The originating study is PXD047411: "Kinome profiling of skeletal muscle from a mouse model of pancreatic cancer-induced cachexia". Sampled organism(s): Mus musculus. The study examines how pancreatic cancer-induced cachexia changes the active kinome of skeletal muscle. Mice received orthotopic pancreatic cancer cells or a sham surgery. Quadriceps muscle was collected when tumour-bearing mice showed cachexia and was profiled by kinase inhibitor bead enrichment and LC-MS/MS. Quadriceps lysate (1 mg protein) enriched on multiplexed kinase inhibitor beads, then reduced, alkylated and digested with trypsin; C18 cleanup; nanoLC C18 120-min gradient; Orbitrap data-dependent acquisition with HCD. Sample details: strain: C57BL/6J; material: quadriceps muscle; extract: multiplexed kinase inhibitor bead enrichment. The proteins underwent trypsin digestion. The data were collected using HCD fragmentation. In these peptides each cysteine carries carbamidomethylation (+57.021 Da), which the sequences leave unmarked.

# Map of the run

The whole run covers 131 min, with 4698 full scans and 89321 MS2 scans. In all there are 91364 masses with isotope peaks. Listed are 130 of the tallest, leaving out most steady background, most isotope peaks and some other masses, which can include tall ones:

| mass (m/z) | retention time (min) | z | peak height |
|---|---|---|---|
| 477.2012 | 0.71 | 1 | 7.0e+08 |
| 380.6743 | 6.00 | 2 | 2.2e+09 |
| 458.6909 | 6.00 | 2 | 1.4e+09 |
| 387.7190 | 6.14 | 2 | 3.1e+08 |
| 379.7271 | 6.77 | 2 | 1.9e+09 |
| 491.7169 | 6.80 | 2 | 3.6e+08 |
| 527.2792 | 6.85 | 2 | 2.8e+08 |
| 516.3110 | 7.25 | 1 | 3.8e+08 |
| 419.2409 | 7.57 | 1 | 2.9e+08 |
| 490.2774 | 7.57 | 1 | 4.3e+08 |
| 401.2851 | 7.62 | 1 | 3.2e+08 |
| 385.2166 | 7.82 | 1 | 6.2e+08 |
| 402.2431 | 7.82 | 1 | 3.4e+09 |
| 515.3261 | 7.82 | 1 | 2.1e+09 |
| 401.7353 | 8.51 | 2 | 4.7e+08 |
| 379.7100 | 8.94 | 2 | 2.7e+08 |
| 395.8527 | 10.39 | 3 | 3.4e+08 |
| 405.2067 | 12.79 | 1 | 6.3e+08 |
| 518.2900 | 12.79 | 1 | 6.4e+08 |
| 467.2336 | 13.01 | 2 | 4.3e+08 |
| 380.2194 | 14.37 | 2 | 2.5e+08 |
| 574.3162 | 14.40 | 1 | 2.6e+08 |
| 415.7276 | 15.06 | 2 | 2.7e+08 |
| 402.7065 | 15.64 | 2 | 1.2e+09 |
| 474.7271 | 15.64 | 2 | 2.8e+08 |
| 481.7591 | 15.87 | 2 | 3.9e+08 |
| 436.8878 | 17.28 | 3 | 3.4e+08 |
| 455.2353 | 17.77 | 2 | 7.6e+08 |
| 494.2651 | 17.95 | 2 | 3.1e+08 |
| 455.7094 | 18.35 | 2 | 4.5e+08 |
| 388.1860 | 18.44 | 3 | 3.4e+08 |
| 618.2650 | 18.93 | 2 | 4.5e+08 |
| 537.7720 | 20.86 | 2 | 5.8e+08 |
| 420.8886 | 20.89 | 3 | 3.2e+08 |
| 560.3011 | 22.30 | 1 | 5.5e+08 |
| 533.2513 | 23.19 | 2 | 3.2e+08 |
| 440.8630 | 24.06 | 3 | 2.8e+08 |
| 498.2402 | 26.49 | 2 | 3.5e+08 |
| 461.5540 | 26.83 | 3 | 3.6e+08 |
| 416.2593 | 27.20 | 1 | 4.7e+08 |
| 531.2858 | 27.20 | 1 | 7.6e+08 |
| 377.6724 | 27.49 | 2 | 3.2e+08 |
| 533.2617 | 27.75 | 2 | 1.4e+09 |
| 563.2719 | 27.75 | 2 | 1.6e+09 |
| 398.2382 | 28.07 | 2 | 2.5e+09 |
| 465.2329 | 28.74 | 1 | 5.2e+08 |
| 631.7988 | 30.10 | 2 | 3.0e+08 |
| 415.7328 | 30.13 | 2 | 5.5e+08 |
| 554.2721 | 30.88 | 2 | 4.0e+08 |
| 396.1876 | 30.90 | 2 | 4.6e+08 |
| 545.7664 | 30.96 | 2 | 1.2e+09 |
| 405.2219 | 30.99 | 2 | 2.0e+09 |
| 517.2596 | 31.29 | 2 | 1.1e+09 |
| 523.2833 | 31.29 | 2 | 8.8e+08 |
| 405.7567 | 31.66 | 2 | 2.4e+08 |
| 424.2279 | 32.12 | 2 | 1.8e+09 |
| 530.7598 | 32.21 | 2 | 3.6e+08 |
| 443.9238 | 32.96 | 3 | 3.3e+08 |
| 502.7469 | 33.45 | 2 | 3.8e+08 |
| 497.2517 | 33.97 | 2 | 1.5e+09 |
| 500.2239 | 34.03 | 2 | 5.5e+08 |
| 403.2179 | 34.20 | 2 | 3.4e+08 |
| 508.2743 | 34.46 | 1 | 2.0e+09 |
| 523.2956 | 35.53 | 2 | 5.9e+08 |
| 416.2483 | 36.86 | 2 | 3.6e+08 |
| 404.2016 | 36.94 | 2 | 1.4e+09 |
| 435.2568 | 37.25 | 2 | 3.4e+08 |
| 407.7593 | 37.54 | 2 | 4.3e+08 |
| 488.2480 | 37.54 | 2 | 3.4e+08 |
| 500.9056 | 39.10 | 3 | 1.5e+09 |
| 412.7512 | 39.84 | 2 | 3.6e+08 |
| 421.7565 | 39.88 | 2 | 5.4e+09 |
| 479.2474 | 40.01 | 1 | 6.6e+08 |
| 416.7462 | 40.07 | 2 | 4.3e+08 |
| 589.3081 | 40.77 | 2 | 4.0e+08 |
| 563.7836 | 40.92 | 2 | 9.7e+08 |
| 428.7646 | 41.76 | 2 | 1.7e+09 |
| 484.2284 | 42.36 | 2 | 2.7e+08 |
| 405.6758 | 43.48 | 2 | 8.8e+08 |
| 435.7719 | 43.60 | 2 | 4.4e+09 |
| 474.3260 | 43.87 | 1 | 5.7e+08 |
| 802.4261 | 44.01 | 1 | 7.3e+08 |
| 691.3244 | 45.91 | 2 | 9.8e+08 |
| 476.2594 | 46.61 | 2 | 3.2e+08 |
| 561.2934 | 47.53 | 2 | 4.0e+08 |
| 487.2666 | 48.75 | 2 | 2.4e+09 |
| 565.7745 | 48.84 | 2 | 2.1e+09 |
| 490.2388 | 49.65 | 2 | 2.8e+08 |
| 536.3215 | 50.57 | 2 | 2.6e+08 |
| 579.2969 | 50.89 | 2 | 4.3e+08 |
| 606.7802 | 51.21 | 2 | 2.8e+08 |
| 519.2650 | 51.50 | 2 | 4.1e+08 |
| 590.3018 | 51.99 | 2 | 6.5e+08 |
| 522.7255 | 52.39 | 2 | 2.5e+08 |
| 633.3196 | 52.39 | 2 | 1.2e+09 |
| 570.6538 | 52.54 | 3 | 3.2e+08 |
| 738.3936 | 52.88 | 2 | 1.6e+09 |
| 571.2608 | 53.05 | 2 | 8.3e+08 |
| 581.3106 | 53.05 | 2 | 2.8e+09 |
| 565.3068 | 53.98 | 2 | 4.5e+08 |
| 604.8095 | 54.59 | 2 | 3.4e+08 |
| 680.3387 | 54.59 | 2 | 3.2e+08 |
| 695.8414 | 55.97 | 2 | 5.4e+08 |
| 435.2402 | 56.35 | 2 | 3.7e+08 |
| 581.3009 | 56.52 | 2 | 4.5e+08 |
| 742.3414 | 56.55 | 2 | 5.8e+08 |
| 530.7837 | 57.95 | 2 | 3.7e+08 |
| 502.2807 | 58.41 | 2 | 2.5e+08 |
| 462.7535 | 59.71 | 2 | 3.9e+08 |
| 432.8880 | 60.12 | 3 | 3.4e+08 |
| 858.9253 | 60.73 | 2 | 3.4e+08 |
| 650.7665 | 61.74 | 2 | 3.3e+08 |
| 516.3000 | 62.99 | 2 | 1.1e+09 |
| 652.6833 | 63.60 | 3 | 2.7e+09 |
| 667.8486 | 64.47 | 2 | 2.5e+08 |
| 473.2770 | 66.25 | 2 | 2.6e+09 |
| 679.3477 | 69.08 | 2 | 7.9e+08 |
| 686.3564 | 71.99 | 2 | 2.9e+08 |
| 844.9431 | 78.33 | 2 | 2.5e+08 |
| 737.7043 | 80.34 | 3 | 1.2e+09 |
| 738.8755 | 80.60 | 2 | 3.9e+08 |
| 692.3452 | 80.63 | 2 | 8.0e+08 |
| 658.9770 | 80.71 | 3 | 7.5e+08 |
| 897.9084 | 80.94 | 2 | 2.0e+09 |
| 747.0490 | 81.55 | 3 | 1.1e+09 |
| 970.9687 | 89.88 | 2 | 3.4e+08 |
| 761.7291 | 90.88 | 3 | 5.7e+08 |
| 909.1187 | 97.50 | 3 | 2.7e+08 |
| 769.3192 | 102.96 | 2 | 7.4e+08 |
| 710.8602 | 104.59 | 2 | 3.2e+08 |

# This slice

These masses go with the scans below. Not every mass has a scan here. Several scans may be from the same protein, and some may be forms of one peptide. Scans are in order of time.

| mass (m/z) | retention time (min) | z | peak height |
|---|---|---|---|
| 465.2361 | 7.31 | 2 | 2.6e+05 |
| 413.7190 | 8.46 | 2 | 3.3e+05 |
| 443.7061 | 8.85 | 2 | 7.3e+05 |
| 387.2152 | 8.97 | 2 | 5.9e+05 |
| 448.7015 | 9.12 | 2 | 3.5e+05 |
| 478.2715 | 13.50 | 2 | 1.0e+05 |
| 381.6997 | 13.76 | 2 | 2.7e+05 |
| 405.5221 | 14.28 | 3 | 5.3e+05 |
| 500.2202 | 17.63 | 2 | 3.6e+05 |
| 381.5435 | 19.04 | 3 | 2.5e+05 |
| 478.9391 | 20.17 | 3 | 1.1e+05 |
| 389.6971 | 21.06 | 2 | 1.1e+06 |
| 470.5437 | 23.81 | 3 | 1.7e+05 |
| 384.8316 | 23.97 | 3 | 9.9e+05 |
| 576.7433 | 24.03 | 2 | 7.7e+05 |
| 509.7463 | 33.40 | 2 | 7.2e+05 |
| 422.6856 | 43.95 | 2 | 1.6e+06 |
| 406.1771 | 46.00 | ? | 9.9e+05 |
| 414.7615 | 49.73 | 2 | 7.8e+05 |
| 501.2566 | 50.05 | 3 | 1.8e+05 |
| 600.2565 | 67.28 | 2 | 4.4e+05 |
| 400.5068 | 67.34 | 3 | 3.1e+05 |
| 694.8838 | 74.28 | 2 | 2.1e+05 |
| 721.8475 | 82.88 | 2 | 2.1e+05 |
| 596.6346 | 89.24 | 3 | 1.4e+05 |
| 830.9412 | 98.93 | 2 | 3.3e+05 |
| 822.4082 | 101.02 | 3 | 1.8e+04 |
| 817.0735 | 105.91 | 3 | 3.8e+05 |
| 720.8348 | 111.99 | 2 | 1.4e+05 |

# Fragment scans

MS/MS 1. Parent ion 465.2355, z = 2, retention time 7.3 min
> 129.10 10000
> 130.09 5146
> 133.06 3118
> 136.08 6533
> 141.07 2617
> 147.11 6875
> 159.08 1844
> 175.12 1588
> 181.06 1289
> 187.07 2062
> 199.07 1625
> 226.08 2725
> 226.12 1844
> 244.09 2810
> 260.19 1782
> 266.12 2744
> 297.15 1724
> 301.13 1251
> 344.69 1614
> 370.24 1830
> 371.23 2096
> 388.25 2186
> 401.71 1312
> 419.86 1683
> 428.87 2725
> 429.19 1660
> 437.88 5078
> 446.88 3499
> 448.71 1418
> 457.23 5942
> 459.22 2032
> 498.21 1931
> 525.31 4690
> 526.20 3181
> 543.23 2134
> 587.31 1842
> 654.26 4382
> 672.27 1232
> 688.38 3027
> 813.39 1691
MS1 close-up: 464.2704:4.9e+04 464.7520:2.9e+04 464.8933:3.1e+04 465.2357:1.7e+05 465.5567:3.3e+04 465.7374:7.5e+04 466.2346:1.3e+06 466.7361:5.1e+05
What it could be: {"ADGVKPQTN": "80%", "something unlisted": "20%"}
Fragment assignments: 133.06: y1, 159.08: a2, 187.07: b2, 226.08: b3-H2O, 244.09: b3, 459.22: y4, 587.31: y5

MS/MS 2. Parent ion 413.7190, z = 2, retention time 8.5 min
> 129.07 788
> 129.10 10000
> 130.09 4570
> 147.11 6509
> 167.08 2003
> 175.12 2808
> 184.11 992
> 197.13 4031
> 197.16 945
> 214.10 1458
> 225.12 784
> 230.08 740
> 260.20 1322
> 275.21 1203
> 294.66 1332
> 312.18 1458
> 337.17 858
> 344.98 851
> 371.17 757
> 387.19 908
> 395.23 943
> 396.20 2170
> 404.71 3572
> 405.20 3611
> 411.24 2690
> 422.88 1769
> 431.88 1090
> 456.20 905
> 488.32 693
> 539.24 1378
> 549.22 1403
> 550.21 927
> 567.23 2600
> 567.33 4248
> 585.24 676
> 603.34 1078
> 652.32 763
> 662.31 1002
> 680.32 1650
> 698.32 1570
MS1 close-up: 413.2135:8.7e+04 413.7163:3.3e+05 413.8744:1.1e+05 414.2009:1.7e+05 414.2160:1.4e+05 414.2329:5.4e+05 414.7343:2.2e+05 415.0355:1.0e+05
What it could be: {"QMGVVHR": "95%"}
Fragment assignments: 175.12: y1, 312.18: y2, 404.71: precursor-H2O^2, 405.20: precursor-NH3^2, 411.24: y3, 567.33: y5, 652.32: b6

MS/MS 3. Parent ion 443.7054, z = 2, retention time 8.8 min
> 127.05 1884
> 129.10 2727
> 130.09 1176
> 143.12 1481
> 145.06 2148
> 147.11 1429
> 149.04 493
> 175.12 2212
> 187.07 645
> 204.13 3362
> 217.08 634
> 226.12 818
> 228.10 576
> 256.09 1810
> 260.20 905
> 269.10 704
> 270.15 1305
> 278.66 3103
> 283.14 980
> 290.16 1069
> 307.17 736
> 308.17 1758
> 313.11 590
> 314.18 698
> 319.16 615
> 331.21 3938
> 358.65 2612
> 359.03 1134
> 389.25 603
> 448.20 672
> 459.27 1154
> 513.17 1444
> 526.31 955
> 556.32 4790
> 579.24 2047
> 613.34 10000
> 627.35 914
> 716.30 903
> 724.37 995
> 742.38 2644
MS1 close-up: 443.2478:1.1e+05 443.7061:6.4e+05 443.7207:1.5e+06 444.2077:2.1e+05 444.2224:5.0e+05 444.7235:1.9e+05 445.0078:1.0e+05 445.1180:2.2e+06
What it could be: {"GLHMEDGK": "99%"}
Fragment assignments: 129.10: y1-H2O, 130.09: y1-NH3, 143.12: a2, 147.11: y1, 204.13: y2, 290.16: b3-H2O, 308.17: b3, 319.16: y3, 358.65: y6^2, 448.20: y4, 513.17: int(HMED), 579.24: y5, 716.30: y6
Apparently also in the isolation window: GSEGPQGVR/2 at m/z 443.72, with 145.06: b2, 175.12: y1, 331.21: y3, 459.27: y4, 556.32: y5, 613.34: y6, 742.38: y7

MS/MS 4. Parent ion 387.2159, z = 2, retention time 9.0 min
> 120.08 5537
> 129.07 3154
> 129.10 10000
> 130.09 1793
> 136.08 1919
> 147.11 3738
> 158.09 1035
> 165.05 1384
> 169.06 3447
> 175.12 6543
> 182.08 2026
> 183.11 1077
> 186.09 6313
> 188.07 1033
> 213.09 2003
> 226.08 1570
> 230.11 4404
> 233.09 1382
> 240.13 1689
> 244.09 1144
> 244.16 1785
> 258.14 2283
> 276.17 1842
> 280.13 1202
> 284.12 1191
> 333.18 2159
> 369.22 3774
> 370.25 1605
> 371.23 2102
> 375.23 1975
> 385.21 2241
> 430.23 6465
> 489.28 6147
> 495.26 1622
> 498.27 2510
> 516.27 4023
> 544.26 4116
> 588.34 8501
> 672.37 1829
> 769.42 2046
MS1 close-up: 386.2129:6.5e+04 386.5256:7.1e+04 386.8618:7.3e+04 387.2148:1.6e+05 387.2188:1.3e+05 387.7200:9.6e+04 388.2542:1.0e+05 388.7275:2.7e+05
What it could be: {"GQVNVTR": "98%"}
Fragment assignments: 158.09: a2, 169.06: b2-NH3, 175.12: y1, 186.09: b2, 276.17: y2, 375.23: y3, 489.28: y4, 498.27: b5, 588.34: y5

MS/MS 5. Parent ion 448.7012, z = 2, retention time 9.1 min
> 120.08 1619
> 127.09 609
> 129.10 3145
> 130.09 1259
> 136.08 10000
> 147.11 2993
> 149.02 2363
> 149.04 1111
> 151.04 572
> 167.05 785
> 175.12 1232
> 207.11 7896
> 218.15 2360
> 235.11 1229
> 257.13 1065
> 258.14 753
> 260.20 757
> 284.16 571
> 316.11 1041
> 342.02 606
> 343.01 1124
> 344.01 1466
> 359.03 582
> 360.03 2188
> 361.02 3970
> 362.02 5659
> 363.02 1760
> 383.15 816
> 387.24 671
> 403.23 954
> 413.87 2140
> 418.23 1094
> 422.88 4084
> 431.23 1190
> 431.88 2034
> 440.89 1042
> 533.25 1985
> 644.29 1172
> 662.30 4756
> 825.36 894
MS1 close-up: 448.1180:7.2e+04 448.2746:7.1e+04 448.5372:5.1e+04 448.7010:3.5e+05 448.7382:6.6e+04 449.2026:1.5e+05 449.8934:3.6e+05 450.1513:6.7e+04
What it could be: {"AYEDAEAK": "99%"}
Fragment assignments: 129.10: y1-H2O, 130.09: y1-NH3, 136.08: immonium Y, 147.11: y1, 207.11: a2, 218.15: y2, 235.11: b2, 316.11: int(EDA), 418.23: y4, 533.25: y5, 644.29: y6-H2O, 662.30: y6, 825.36: y7

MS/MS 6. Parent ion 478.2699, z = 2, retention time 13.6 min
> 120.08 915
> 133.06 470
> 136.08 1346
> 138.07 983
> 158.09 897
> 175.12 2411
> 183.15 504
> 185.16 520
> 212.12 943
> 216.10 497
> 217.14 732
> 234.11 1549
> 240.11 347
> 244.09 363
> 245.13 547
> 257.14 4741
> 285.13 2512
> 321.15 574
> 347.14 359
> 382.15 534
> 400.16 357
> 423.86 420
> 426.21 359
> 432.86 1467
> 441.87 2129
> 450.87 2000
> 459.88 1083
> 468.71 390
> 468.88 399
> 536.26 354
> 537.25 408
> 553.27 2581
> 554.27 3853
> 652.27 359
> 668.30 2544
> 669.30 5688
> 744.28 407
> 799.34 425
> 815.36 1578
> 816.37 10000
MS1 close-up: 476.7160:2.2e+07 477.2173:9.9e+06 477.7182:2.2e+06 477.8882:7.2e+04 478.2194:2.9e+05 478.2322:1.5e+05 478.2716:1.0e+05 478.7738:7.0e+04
What it could be: {"VIVHTQMK": "60%", "something unlisted": "40%"}
Fragment assignments: 185.16: a2, 245.13: y4-H2O^2
Apparently also in the isolation window: HFDQSYR/2 at m/z 476.72, with 175.12: y1, 285.13: b2, 400.16: b3, 553.27: y4, 668.30: y5, 815.36: y6

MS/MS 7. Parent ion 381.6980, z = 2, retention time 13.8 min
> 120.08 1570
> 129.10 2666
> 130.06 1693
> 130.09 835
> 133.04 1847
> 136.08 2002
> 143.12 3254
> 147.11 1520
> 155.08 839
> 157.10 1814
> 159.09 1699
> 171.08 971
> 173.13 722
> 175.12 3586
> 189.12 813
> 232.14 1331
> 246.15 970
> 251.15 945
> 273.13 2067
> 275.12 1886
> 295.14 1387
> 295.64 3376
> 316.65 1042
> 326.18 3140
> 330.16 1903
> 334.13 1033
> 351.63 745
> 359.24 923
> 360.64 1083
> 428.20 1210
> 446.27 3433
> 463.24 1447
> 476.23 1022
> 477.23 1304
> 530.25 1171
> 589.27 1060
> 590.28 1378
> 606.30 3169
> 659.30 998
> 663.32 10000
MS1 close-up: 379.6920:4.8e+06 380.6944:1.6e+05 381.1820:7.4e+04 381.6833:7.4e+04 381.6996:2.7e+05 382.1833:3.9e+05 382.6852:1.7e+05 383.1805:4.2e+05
What it could be: {"VGCSIAR": "99%"}
Fragment assignments: 129.10: a2, 133.04: immonium C(cam), 157.10: b2, 175.12: y1, 246.15: y2, 295.14: y5-NH3^2, 359.24: y3, 446.27: y4, 589.27: y5-NH3, 606.30: y5, 663.32: y6

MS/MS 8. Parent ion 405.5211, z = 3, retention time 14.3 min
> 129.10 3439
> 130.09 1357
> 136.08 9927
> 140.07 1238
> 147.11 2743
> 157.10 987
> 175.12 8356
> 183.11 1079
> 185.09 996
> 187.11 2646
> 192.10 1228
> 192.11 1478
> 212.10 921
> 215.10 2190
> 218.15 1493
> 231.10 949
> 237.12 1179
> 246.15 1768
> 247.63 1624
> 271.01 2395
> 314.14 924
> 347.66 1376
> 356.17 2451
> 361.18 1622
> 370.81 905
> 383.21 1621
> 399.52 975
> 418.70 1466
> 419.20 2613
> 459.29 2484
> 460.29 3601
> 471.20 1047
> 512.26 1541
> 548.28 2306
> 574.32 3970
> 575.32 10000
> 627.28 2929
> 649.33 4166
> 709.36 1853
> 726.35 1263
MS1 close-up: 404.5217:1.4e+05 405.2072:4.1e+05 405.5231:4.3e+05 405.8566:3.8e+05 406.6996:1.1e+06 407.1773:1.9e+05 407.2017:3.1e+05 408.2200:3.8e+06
What it could be: {"QTMQVDEHAR": "99%"}
Fragment assignments: 175.12: y1, 192.11: y3^2, 212.10: b2-H2O, 246.15: y2, 247.63: y4-H2O^2, 314.14: y5^2, 383.21: y3, 399.52: precursor-H2O^3, 418.70: y7-H2O^2, 419.20: y7-NH3^2, 471.20: b4-H2O, 512.26: y4, 627.28: y5, 726.35: y6

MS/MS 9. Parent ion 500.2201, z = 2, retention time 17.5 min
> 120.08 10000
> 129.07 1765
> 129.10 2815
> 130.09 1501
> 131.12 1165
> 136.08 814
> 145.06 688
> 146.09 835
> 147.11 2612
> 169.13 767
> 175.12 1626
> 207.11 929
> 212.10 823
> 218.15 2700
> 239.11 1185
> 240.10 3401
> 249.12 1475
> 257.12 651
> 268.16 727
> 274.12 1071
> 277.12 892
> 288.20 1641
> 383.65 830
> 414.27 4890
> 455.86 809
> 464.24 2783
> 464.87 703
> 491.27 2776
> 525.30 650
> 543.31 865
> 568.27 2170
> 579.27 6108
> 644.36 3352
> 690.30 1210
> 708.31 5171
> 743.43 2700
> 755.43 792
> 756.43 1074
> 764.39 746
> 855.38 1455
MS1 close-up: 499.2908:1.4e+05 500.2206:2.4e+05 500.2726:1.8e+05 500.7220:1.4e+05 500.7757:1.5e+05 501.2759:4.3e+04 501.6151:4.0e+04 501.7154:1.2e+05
What it could be: {"GSFEDSTTR": "99%"}
Fragment assignments: 120.08: immonium F, 145.06: b2, 175.12: y1, 274.12: b3-H2O, 464.24: y4, 579.27: y5, 690.30: y6-H2O, 708.31: y6, 855.38: y7
Apparently also in the isolation window: QQVTEPVAK/2 at m/z 500.27, with 147.11: y1, 218.15: y2, 257.12: b2, 414.27: y4, 543.31: y5, 644.36: y6, 743.43: y7

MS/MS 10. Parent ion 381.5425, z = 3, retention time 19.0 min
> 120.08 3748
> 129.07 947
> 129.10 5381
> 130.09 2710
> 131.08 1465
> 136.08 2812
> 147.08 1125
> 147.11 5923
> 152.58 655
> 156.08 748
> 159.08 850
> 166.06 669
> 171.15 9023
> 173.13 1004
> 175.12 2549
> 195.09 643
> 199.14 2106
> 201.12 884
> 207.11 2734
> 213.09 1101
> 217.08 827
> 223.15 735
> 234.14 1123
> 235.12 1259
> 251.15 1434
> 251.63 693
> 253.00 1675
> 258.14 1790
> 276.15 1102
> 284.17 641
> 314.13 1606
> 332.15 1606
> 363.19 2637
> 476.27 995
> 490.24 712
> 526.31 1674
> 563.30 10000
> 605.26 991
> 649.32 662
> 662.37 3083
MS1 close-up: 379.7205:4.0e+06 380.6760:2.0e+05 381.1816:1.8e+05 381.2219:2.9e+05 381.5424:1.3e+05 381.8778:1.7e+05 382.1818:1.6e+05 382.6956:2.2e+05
What it could be: {"HGHLGFLPHK": "99%"}
Fragment assignments: 120.08: immonium F, 129.10: y1-H2O, 130.09: y1-NH3, 147.11: y1, 195.09: b2, 251.63: b5^2, 284.17: y2, 314.13: b3-H2O, 332.15: b3, 649.32: b6

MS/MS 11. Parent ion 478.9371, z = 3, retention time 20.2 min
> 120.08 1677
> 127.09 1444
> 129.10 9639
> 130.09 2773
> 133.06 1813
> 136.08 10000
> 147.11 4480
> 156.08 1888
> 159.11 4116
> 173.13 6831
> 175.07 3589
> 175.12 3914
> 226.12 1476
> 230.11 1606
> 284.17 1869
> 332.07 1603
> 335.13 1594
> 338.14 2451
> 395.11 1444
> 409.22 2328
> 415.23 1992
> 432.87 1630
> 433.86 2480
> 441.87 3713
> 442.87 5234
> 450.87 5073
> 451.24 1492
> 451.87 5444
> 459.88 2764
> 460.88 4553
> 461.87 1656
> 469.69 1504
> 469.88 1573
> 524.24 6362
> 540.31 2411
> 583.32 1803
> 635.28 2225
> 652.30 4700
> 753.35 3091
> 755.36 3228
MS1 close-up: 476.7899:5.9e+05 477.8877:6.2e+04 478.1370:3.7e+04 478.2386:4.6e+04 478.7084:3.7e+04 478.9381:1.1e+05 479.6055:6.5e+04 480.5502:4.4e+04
What it could be: {"SVKPQLAQAEVHK": "90%"}
Fragment assignments: 129.10: y1-H2O, 130.09: y1-NH3, 147.11: y1, 159.11: a2, 284.17: y2, 540.31: b5, 583.32: y5

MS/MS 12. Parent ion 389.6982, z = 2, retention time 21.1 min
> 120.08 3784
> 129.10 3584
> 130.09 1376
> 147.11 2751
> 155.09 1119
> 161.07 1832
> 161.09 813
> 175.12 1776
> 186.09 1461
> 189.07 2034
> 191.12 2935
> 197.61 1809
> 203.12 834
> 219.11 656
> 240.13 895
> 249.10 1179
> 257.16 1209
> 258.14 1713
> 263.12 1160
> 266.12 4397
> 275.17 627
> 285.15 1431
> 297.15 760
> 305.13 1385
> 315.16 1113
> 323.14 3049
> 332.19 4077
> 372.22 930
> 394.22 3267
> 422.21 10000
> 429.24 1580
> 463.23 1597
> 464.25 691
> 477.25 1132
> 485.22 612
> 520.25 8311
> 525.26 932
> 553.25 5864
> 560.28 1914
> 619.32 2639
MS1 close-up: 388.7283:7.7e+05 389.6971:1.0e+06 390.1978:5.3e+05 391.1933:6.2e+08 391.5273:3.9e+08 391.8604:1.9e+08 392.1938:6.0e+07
What it could be: {"AFMGPQK": "99%"}
Fragment assignments: 120.08: immonium F, 129.10: y1-H2O, 130.09: y1-NH3, 147.11: y1, 191.12: a2, 219.11: b2, 257.16: y2-H2O, 258.14: y2-NH3, 275.17: y2, 372.22: y3, 429.24: y4, 560.28: y5

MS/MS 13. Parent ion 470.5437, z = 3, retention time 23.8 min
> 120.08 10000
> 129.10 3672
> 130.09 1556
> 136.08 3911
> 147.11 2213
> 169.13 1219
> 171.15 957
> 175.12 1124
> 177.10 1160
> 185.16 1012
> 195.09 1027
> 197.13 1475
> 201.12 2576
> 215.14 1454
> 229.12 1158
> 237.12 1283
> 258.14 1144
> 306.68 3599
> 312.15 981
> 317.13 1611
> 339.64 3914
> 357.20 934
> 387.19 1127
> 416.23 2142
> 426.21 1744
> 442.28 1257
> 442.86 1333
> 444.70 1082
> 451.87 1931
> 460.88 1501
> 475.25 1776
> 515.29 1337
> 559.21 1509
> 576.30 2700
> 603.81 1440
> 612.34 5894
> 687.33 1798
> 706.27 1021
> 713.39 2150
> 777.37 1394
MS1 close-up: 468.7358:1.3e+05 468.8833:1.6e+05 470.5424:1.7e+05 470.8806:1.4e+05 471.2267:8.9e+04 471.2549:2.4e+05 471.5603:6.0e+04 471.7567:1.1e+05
What it could be: {"FGHGCFQTAQEK": "90%"}
Fragment assignments: 120.08: immonium F, 129.10: y1-H2O, 130.09: y1-NH3, 147.11: y1, 177.10: a2, 258.14: y2-H2O, 387.19: y3-NH3, 426.21: y7^2, 475.25: y4, 559.21: b5, 576.30: y5, 687.33: y6-NH3, 706.27: b6

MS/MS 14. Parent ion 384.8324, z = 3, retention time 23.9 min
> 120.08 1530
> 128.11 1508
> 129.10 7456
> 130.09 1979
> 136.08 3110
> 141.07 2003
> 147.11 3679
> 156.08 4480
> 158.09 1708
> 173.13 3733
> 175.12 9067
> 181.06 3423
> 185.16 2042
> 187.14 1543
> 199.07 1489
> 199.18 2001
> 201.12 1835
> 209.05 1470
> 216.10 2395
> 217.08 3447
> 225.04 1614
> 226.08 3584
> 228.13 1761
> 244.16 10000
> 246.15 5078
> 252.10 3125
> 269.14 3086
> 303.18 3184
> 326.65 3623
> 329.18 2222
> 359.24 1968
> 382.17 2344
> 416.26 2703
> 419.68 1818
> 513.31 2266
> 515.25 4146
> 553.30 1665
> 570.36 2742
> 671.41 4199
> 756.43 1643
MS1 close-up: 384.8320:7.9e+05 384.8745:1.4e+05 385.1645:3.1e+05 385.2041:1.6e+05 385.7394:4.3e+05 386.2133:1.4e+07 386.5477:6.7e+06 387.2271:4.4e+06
What it could be: {"ENAGEDPGLAR with an aluminium ion in place of three protons (+23.958 Da) (unlocalised)": "90%"}
Fragment assignments: 158.09: y1-NH3, 175.12: y1, 216.10: a2, 226.08: b2-H2O, 246.15: y2, 326.65: y6^2, 359.24: y3, 382.17: y7-H2O^2, 416.26: y4, 419.68: y8^2, 513.31: y5

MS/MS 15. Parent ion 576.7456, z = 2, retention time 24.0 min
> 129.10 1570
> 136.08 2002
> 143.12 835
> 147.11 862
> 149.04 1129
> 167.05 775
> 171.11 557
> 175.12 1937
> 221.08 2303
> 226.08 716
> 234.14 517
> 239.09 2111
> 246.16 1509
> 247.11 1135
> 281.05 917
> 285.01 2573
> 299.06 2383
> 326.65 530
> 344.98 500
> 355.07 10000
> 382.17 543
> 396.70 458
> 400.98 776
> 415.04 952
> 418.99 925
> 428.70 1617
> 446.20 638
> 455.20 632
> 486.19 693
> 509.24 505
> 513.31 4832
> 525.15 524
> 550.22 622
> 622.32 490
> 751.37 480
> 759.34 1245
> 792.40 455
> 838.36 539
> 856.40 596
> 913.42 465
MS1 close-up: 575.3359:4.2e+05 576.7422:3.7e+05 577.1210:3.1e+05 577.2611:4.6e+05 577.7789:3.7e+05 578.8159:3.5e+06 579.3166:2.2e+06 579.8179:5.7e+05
The same neutral mass as scan 14, in a different charge state and at about the same time. A modification may sit on another residue here, which would move the fragments between the two sites. Recurring here: that scan's y1, y2 and y5.
What it could be: {"ENAGEDPGLAR, carrying an aluminium ion in place of three protons (+23.958 Da) at an undetermined site": "90%"}
Fragment assignments: 175.12: y1, 226.08: b2-H2O, 246.16: y2, 382.17: y7-H2O^2, 446.20: y9-H2O^2, 455.20: y9^2, 513.31: y5, 525.15: b5, 838.36: y8

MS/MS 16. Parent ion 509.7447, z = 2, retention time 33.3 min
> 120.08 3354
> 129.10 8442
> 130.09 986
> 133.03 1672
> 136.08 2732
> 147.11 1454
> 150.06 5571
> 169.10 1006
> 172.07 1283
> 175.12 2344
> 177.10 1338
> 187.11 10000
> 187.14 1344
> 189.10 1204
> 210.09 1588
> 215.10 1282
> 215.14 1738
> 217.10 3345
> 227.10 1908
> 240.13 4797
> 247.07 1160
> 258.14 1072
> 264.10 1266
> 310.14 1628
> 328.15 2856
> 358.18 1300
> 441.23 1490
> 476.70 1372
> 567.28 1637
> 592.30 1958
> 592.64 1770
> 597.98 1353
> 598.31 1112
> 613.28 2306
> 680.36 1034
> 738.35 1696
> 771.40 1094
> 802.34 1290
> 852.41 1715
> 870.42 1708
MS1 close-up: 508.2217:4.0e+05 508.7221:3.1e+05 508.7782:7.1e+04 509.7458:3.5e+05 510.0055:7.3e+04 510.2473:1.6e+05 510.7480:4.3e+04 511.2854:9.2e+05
What it could be: {"EKPETLGNM": "90%"}
Fragment assignments: 150.06: y1, 240.13: b2-H2O, 247.07: y2-NH3, 258.14: b2, 264.10: y2, 310.14: int(PET-H2O), 328.15: int(PET), 441.23: int(PETL), 567.28: b5-H2O, 680.36: b6-H2O, 852.41: b8-NH3

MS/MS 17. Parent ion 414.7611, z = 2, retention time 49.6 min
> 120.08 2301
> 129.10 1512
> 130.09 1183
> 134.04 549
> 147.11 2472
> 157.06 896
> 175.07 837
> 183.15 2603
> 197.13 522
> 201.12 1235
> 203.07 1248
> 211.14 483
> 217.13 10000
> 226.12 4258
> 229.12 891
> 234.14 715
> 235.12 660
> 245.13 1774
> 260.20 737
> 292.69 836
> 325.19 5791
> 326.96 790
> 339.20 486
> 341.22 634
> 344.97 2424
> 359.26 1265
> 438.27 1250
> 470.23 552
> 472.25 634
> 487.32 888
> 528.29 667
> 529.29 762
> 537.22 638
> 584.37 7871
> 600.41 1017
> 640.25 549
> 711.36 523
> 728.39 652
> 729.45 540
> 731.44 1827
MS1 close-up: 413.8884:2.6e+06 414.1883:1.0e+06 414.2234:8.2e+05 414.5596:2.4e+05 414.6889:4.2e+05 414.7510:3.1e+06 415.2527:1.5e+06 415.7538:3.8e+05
What it could be: {"VELVQLK": "80%", "something unlisted": "20%"}
Fragment assignments: 129.10: y1-H2O, 130.09: y1-NH3, 147.11: y1, 201.12: a2, 229.12: b2, 260.20: y2, 487.32: y4, 600.41: y5, 729.45: y6

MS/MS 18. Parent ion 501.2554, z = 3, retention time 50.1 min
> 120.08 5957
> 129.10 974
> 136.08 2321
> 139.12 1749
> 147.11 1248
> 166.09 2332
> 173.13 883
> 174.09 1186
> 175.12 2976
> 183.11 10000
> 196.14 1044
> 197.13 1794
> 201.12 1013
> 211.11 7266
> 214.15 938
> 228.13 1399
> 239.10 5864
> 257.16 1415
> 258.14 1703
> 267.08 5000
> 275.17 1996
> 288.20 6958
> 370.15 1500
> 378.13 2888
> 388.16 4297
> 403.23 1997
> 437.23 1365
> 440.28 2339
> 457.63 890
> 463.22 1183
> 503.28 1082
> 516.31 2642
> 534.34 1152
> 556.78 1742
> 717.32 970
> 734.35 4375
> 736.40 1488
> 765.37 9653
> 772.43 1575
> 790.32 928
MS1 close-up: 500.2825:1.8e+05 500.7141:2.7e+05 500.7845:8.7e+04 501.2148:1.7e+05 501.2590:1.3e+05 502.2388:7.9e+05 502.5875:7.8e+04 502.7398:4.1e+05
What it could be: {"QIMQGAHSDFIVR": "90%"}
Fragment assignments: 120.08: immonium F, 175.12: y1, 214.15: a2, 257.16: y2-NH3, 437.23: y7^2, 534.34: y4, 556.78: y10-NH3^2, 736.40: y6

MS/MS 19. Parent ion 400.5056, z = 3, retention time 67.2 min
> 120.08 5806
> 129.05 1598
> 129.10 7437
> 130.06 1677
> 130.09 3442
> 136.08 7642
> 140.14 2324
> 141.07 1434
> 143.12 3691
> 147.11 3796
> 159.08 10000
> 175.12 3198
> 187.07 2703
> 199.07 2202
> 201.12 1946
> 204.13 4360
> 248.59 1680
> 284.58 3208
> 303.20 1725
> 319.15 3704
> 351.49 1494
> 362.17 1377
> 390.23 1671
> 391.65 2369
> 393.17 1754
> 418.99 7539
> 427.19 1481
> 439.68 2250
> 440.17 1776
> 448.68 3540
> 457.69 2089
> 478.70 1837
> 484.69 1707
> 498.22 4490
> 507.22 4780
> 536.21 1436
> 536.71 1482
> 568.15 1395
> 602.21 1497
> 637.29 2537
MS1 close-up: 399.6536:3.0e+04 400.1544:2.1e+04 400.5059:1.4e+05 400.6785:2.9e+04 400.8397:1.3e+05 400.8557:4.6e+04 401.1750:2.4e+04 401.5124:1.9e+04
What it could be: {"DAVEDLESVGK + a calcium ion in place of two protons (+37.947 Da) (site open)": "90%"}
Fragment assignments: 129.10: y1-H2O, 130.09: y1-NH3, 147.11: y1, 159.08: a2, 187.07: b2, 204.13: y2, 303.20: y3, 362.17: y10^3, 390.23: y4, 393.17: y7^2, 448.68: y8-H2O^2, 457.69: y8^2, 498.22: y9-H2O^2, 507.22: y9^2, 568.15: b5

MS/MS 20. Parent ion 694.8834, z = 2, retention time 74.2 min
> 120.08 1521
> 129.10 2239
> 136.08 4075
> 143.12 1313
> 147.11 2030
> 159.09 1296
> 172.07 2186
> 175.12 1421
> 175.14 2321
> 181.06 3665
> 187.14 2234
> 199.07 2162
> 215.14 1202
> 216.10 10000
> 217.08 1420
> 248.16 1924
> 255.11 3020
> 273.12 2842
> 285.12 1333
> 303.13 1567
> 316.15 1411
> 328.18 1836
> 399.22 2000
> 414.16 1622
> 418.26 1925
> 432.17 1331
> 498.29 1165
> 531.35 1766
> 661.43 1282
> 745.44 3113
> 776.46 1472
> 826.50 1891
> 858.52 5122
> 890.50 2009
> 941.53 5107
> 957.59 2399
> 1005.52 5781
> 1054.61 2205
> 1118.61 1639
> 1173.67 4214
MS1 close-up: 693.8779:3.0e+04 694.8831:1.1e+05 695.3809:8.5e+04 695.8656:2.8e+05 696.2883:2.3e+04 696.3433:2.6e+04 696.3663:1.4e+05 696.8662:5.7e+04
What it could be: {"SQSEVIDVIAVTK": "99%"}
Fragment assignments: 129.10: y1-H2O, 147.11: y1, 199.07: b2-NH3, 216.10: b2, 217.08: int(SE), 248.16: y2, 285.12: b3-H2O, 303.13: b3, 316.15: int(SEV), 328.18: int(VID), 399.22: int(DVIA), 414.16: b4-H2O, 418.26: y4, 432.17: b4, 531.35: y5, 745.44: y7, 858.52: y8, 957.59: y9, 1173.67: y11

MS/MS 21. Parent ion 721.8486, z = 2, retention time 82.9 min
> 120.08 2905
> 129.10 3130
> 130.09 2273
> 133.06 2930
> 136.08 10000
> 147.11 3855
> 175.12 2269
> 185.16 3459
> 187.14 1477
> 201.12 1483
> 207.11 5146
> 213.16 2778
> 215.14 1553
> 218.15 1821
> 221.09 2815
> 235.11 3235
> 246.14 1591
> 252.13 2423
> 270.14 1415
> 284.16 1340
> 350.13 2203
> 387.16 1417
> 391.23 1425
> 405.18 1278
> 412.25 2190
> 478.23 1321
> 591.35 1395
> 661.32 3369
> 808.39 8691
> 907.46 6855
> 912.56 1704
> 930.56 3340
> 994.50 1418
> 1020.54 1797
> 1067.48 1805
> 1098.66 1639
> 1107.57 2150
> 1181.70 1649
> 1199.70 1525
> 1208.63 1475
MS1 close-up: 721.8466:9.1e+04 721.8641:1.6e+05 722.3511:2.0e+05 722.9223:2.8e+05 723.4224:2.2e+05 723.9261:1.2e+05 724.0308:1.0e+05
What it could be: {"YGEVNNDFIMLK": "80%", "something unlisted": "20%"}
Fragment assignments: 120.08: immonium F, 129.10: y1-H2O, 130.09: y1-NH3, 136.08: immonium Y, 147.11: y1, 221.09: b2, 350.13: b3, 391.23: y3, 994.50: y8

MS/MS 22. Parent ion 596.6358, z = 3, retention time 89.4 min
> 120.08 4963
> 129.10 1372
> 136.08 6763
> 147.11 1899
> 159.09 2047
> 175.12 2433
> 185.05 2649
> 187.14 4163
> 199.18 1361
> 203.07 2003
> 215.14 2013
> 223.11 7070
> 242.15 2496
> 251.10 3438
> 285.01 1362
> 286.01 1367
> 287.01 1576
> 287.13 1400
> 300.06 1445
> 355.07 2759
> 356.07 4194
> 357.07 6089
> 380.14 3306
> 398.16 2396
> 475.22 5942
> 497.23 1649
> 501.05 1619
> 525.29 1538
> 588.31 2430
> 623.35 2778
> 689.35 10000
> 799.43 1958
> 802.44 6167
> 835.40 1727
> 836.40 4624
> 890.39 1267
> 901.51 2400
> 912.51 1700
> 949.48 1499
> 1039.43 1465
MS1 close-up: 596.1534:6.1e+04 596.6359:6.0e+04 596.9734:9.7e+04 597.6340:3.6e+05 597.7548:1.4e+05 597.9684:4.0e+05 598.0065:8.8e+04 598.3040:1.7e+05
What it could be: {"DDPSQPVHLTAFLGYK": "90%"}
Fragment assignments: 120.08: immonium F, 129.10: y1-H2O, 136.08: immonium Y, 147.11: y1, 203.07: a2, 525.29: y9^2, 623.35: y11^2, 799.43: y7, 912.51: y8

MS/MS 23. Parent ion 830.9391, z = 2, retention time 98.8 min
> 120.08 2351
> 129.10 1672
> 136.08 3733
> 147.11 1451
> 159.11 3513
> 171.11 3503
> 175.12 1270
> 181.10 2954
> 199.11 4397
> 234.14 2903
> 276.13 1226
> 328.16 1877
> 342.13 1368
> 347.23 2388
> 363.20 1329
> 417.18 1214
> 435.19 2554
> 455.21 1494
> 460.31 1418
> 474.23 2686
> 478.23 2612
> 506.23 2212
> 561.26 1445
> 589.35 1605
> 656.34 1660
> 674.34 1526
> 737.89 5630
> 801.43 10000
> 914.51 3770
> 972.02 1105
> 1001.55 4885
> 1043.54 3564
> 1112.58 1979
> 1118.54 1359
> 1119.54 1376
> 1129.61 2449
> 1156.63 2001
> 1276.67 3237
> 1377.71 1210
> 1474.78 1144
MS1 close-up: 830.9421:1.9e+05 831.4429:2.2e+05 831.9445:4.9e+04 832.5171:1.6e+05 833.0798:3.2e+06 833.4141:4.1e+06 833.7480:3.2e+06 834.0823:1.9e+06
What it could be: {"SVPTFQSLPDEILSK": "99%"}
Fragment assignments: 120.08: immonium F, 129.10: y1-H2O, 147.11: y1, 159.11: a2, 171.11: int(PT-CO), 181.10: int(PT-H2O), 199.11: int(PT), 234.14: y2, 276.13: int(FQ), 342.13: int(PDE), 347.23: y3, 455.21: int(LPDE), 460.31: y4, 474.23: int(PTFQ), 561.26: int(PTFQS), 589.35: y5, 674.34: int(PTFQSL), 737.89: y13^2, 801.43: y7, 914.51: y8, 1001.55: y9, 1112.58: y10-NH3, 1129.61: y10, 1276.67: y11, 1377.71: y12, 1474.78: y13

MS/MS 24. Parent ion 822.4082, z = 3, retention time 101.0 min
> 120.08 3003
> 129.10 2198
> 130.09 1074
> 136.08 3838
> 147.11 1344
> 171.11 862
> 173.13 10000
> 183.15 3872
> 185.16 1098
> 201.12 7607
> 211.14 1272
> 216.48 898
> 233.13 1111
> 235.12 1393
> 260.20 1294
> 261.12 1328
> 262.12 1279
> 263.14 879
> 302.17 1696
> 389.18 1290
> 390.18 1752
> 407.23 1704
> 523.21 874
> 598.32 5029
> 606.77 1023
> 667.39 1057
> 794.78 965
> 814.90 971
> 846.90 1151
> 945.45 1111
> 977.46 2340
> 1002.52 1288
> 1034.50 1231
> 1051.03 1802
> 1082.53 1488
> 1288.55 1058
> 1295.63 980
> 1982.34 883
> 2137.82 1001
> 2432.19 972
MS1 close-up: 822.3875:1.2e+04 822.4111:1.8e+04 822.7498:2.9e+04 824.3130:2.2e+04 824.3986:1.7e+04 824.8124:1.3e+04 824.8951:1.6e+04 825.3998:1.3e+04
What it could be: {"SITPLGGFPHYGEVNNDFIM(ox)LK": "90%"}
Fragment assignments: 120.08: immonium F, 129.10: y1-H2O, 130.09: y1-NH3, 136.08: immonium Y, 147.11: y1, 171.11: int(LG), 173.13: a2, 183.15: int(PL-CO), 201.12: b2, 211.14: int(PL), 233.13: int(IM(ox)-CO), 235.12: int(PH), 260.20: y2, 261.12: int(IM(ox)), 262.12: int(GGF), 302.17: b3, 407.23: y3, 667.39: y5, 814.90: y14-CH4SO^2, 846.90: y14^2, 945.45: y17-CH4SO^2, 977.46: y17^2, 1082.53: y19^2, 1295.63: y11

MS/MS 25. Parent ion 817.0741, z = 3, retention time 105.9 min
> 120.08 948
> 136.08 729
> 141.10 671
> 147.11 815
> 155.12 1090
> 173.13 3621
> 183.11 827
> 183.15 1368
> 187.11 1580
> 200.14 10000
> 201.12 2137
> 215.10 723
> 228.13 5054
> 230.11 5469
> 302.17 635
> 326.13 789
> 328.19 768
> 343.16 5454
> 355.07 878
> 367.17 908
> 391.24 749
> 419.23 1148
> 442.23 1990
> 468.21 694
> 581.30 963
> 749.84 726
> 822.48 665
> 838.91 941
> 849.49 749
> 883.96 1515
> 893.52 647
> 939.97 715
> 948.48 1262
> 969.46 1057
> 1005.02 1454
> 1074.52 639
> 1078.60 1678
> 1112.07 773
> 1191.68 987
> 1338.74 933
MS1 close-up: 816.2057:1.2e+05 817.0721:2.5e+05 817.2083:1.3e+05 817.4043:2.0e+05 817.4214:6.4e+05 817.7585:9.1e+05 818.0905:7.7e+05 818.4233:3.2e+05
Compared with scan 24, this peptide measures about 16.00 Da lighter. Shared peaks include scan 24's b2, b3 and y1. Moved by the same mass, divided by the ion's charge: scan 24's y3 to 391.24, y14^2 to 838.91, y17^2 to 969.46, y19^2 to 1074.52.
What it could be: {"SITPLGGFPHYGEVNNDFIMLK": "90%"}
Fragment assignments: 120.08: immonium F, 136.08: immonium Y, 147.11: y1, 173.13: a2, 183.11: b2-H2O, 201.12: b2, 228.13: int(LGG), 302.17: b3, 343.16: int(EVN), 391.24: y3, 838.91: y14^2, 969.46: y17^2, 1074.52: y19^2

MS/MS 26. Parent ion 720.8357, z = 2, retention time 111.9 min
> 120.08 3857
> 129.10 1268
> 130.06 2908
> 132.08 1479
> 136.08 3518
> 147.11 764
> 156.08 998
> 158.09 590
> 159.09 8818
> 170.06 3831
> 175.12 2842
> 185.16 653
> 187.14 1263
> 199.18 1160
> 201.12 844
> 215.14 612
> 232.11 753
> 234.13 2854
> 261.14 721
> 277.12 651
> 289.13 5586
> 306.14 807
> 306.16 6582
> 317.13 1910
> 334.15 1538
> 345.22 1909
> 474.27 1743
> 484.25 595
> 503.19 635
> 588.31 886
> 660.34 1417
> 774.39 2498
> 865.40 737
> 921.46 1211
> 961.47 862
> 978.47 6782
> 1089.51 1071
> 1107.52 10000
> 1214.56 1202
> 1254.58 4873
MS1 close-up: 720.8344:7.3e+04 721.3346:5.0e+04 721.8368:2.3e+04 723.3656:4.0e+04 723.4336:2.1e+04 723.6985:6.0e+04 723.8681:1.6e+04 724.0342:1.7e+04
What it could be: {"WFEGFNWEGLR": "99%"}
Fragment assignments: 120.08: immonium F, 158.09: y1-NH3, 159.09: immonium W, 175.12: y1, 277.12: int(FE), 306.16: a2, 334.15: b2, 345.22: y3, 474.27: y4, 660.34: y5, 774.39: y6, 921.46: y7, 978.47: y8, 1089.51: y9-H2O, 1107.52: y9, 1254.58: y10

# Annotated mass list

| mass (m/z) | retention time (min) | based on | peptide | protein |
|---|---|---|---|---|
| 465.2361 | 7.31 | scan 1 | ADGVKPQTN (uncertain) | Camk2b, if the peptide is right |
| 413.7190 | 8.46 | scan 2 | QMGVVHR | Camk2b (or a close relative) |
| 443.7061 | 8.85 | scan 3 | GLHMEDGK | Rpl3l |
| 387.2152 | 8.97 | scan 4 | GQVNVTR | Prkg1 |
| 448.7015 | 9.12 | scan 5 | AYEDAEAK | Prkg1 |
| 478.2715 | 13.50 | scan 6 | VIVHTQMK (uncertain) | Rpl3l, if the peptide is right |
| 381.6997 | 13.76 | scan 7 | VGCSIAR | Rpl3l |
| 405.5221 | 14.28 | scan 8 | QTMQVDEHAR | Acaa2 |
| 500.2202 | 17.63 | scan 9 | GSFEDSTTR | Prkg1 |
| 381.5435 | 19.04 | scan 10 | HGHLGFLPHK | Rpl3l |
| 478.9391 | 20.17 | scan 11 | SVKPQLAQAEVHK | a variant or close relative of Lsm14a |
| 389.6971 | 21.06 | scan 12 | AFMGPQK | Rpl3l |
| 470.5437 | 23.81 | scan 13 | FGHGCFQTAQEK | Rpl3l |
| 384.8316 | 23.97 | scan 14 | ENAGEDPGLAR plus an aluminium ion in place of three protons (+23.958 Da), site not determined | DCD of Homo sapiens, a contaminant |
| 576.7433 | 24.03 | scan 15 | ENAGEDPGLAR + an aluminium ion in place of three protons (+23.958 Da) (site open) | DCD of Homo sapiens, a contaminant |
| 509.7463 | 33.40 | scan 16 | EKPETLGNM | Rpl3l |
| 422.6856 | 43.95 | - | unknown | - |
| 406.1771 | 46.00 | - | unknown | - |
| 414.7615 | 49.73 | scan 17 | VELVQLK (uncertain) | Prkg1, if the peptide is right |
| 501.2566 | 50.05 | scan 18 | QIMQGAHSDFIVR | Prkg1 |
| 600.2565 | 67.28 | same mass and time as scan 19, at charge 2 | DAVEDLESVGK plus a calcium ion in place of two protons (+37.947 Da), site not determined | DCD of Homo sapiens, a contaminant |
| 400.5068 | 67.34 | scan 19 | DAVEDLESVGK plus a calcium ion in place of two protons (+37.947 Da), site not determined | DCD of Homo sapiens, a contaminant |
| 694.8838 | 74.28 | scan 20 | SQSEVIDVIAVTK | Rpl3l |
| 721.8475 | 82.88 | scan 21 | YGEVNNDFIMLK (uncertain) | Rpl3l, if the peptide is right |
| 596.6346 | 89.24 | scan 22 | DDPSQPVHLTAFLGYK | Rpl3l |
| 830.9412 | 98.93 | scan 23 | SVPTFQSLPDEILSK | Prkg1 |
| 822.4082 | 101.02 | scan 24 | SITPLGGFPHYGEVNNDFIM(ox)LK | Rpl3l |
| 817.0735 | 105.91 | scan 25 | SITPLGGFPHYGEVNNDFIMLK | Rpl3l |
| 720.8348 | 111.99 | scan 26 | WFEGFNWEGLR | Prkg1 |

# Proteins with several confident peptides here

- Scans 3, 7, 10, 12, 13, 16, 20, 22, 24 and 25: 9 peptides of Large ribosomal subunit protein uL3-like (Rpl3l, E9PWZ3). These scans cover residues 11-20, 35-50, 212-224, 262-268, 290-297, 313-334, 374-385, 387-393 and 399-407 of its 407 residues. Scans 6 and 21 may belong here too.
- Scans 4, 5, 9, 18, 23 and 26: 6 peptides of cGMP-dependent protein kinase 1 (Prkg1, P0C605). These scans cover residues 218-232, 264-270, 335-342, 411-423, 454-462 and 618-628 of its 671 residues. Scan 17 may belong here too.
- Scans 14, 15 and 19: 2 peptides of Dermcidin (DCD, P81605, Homo sapiens), a common contaminant. These scans cover residues 43-53 and 86-96 of its 110 residues.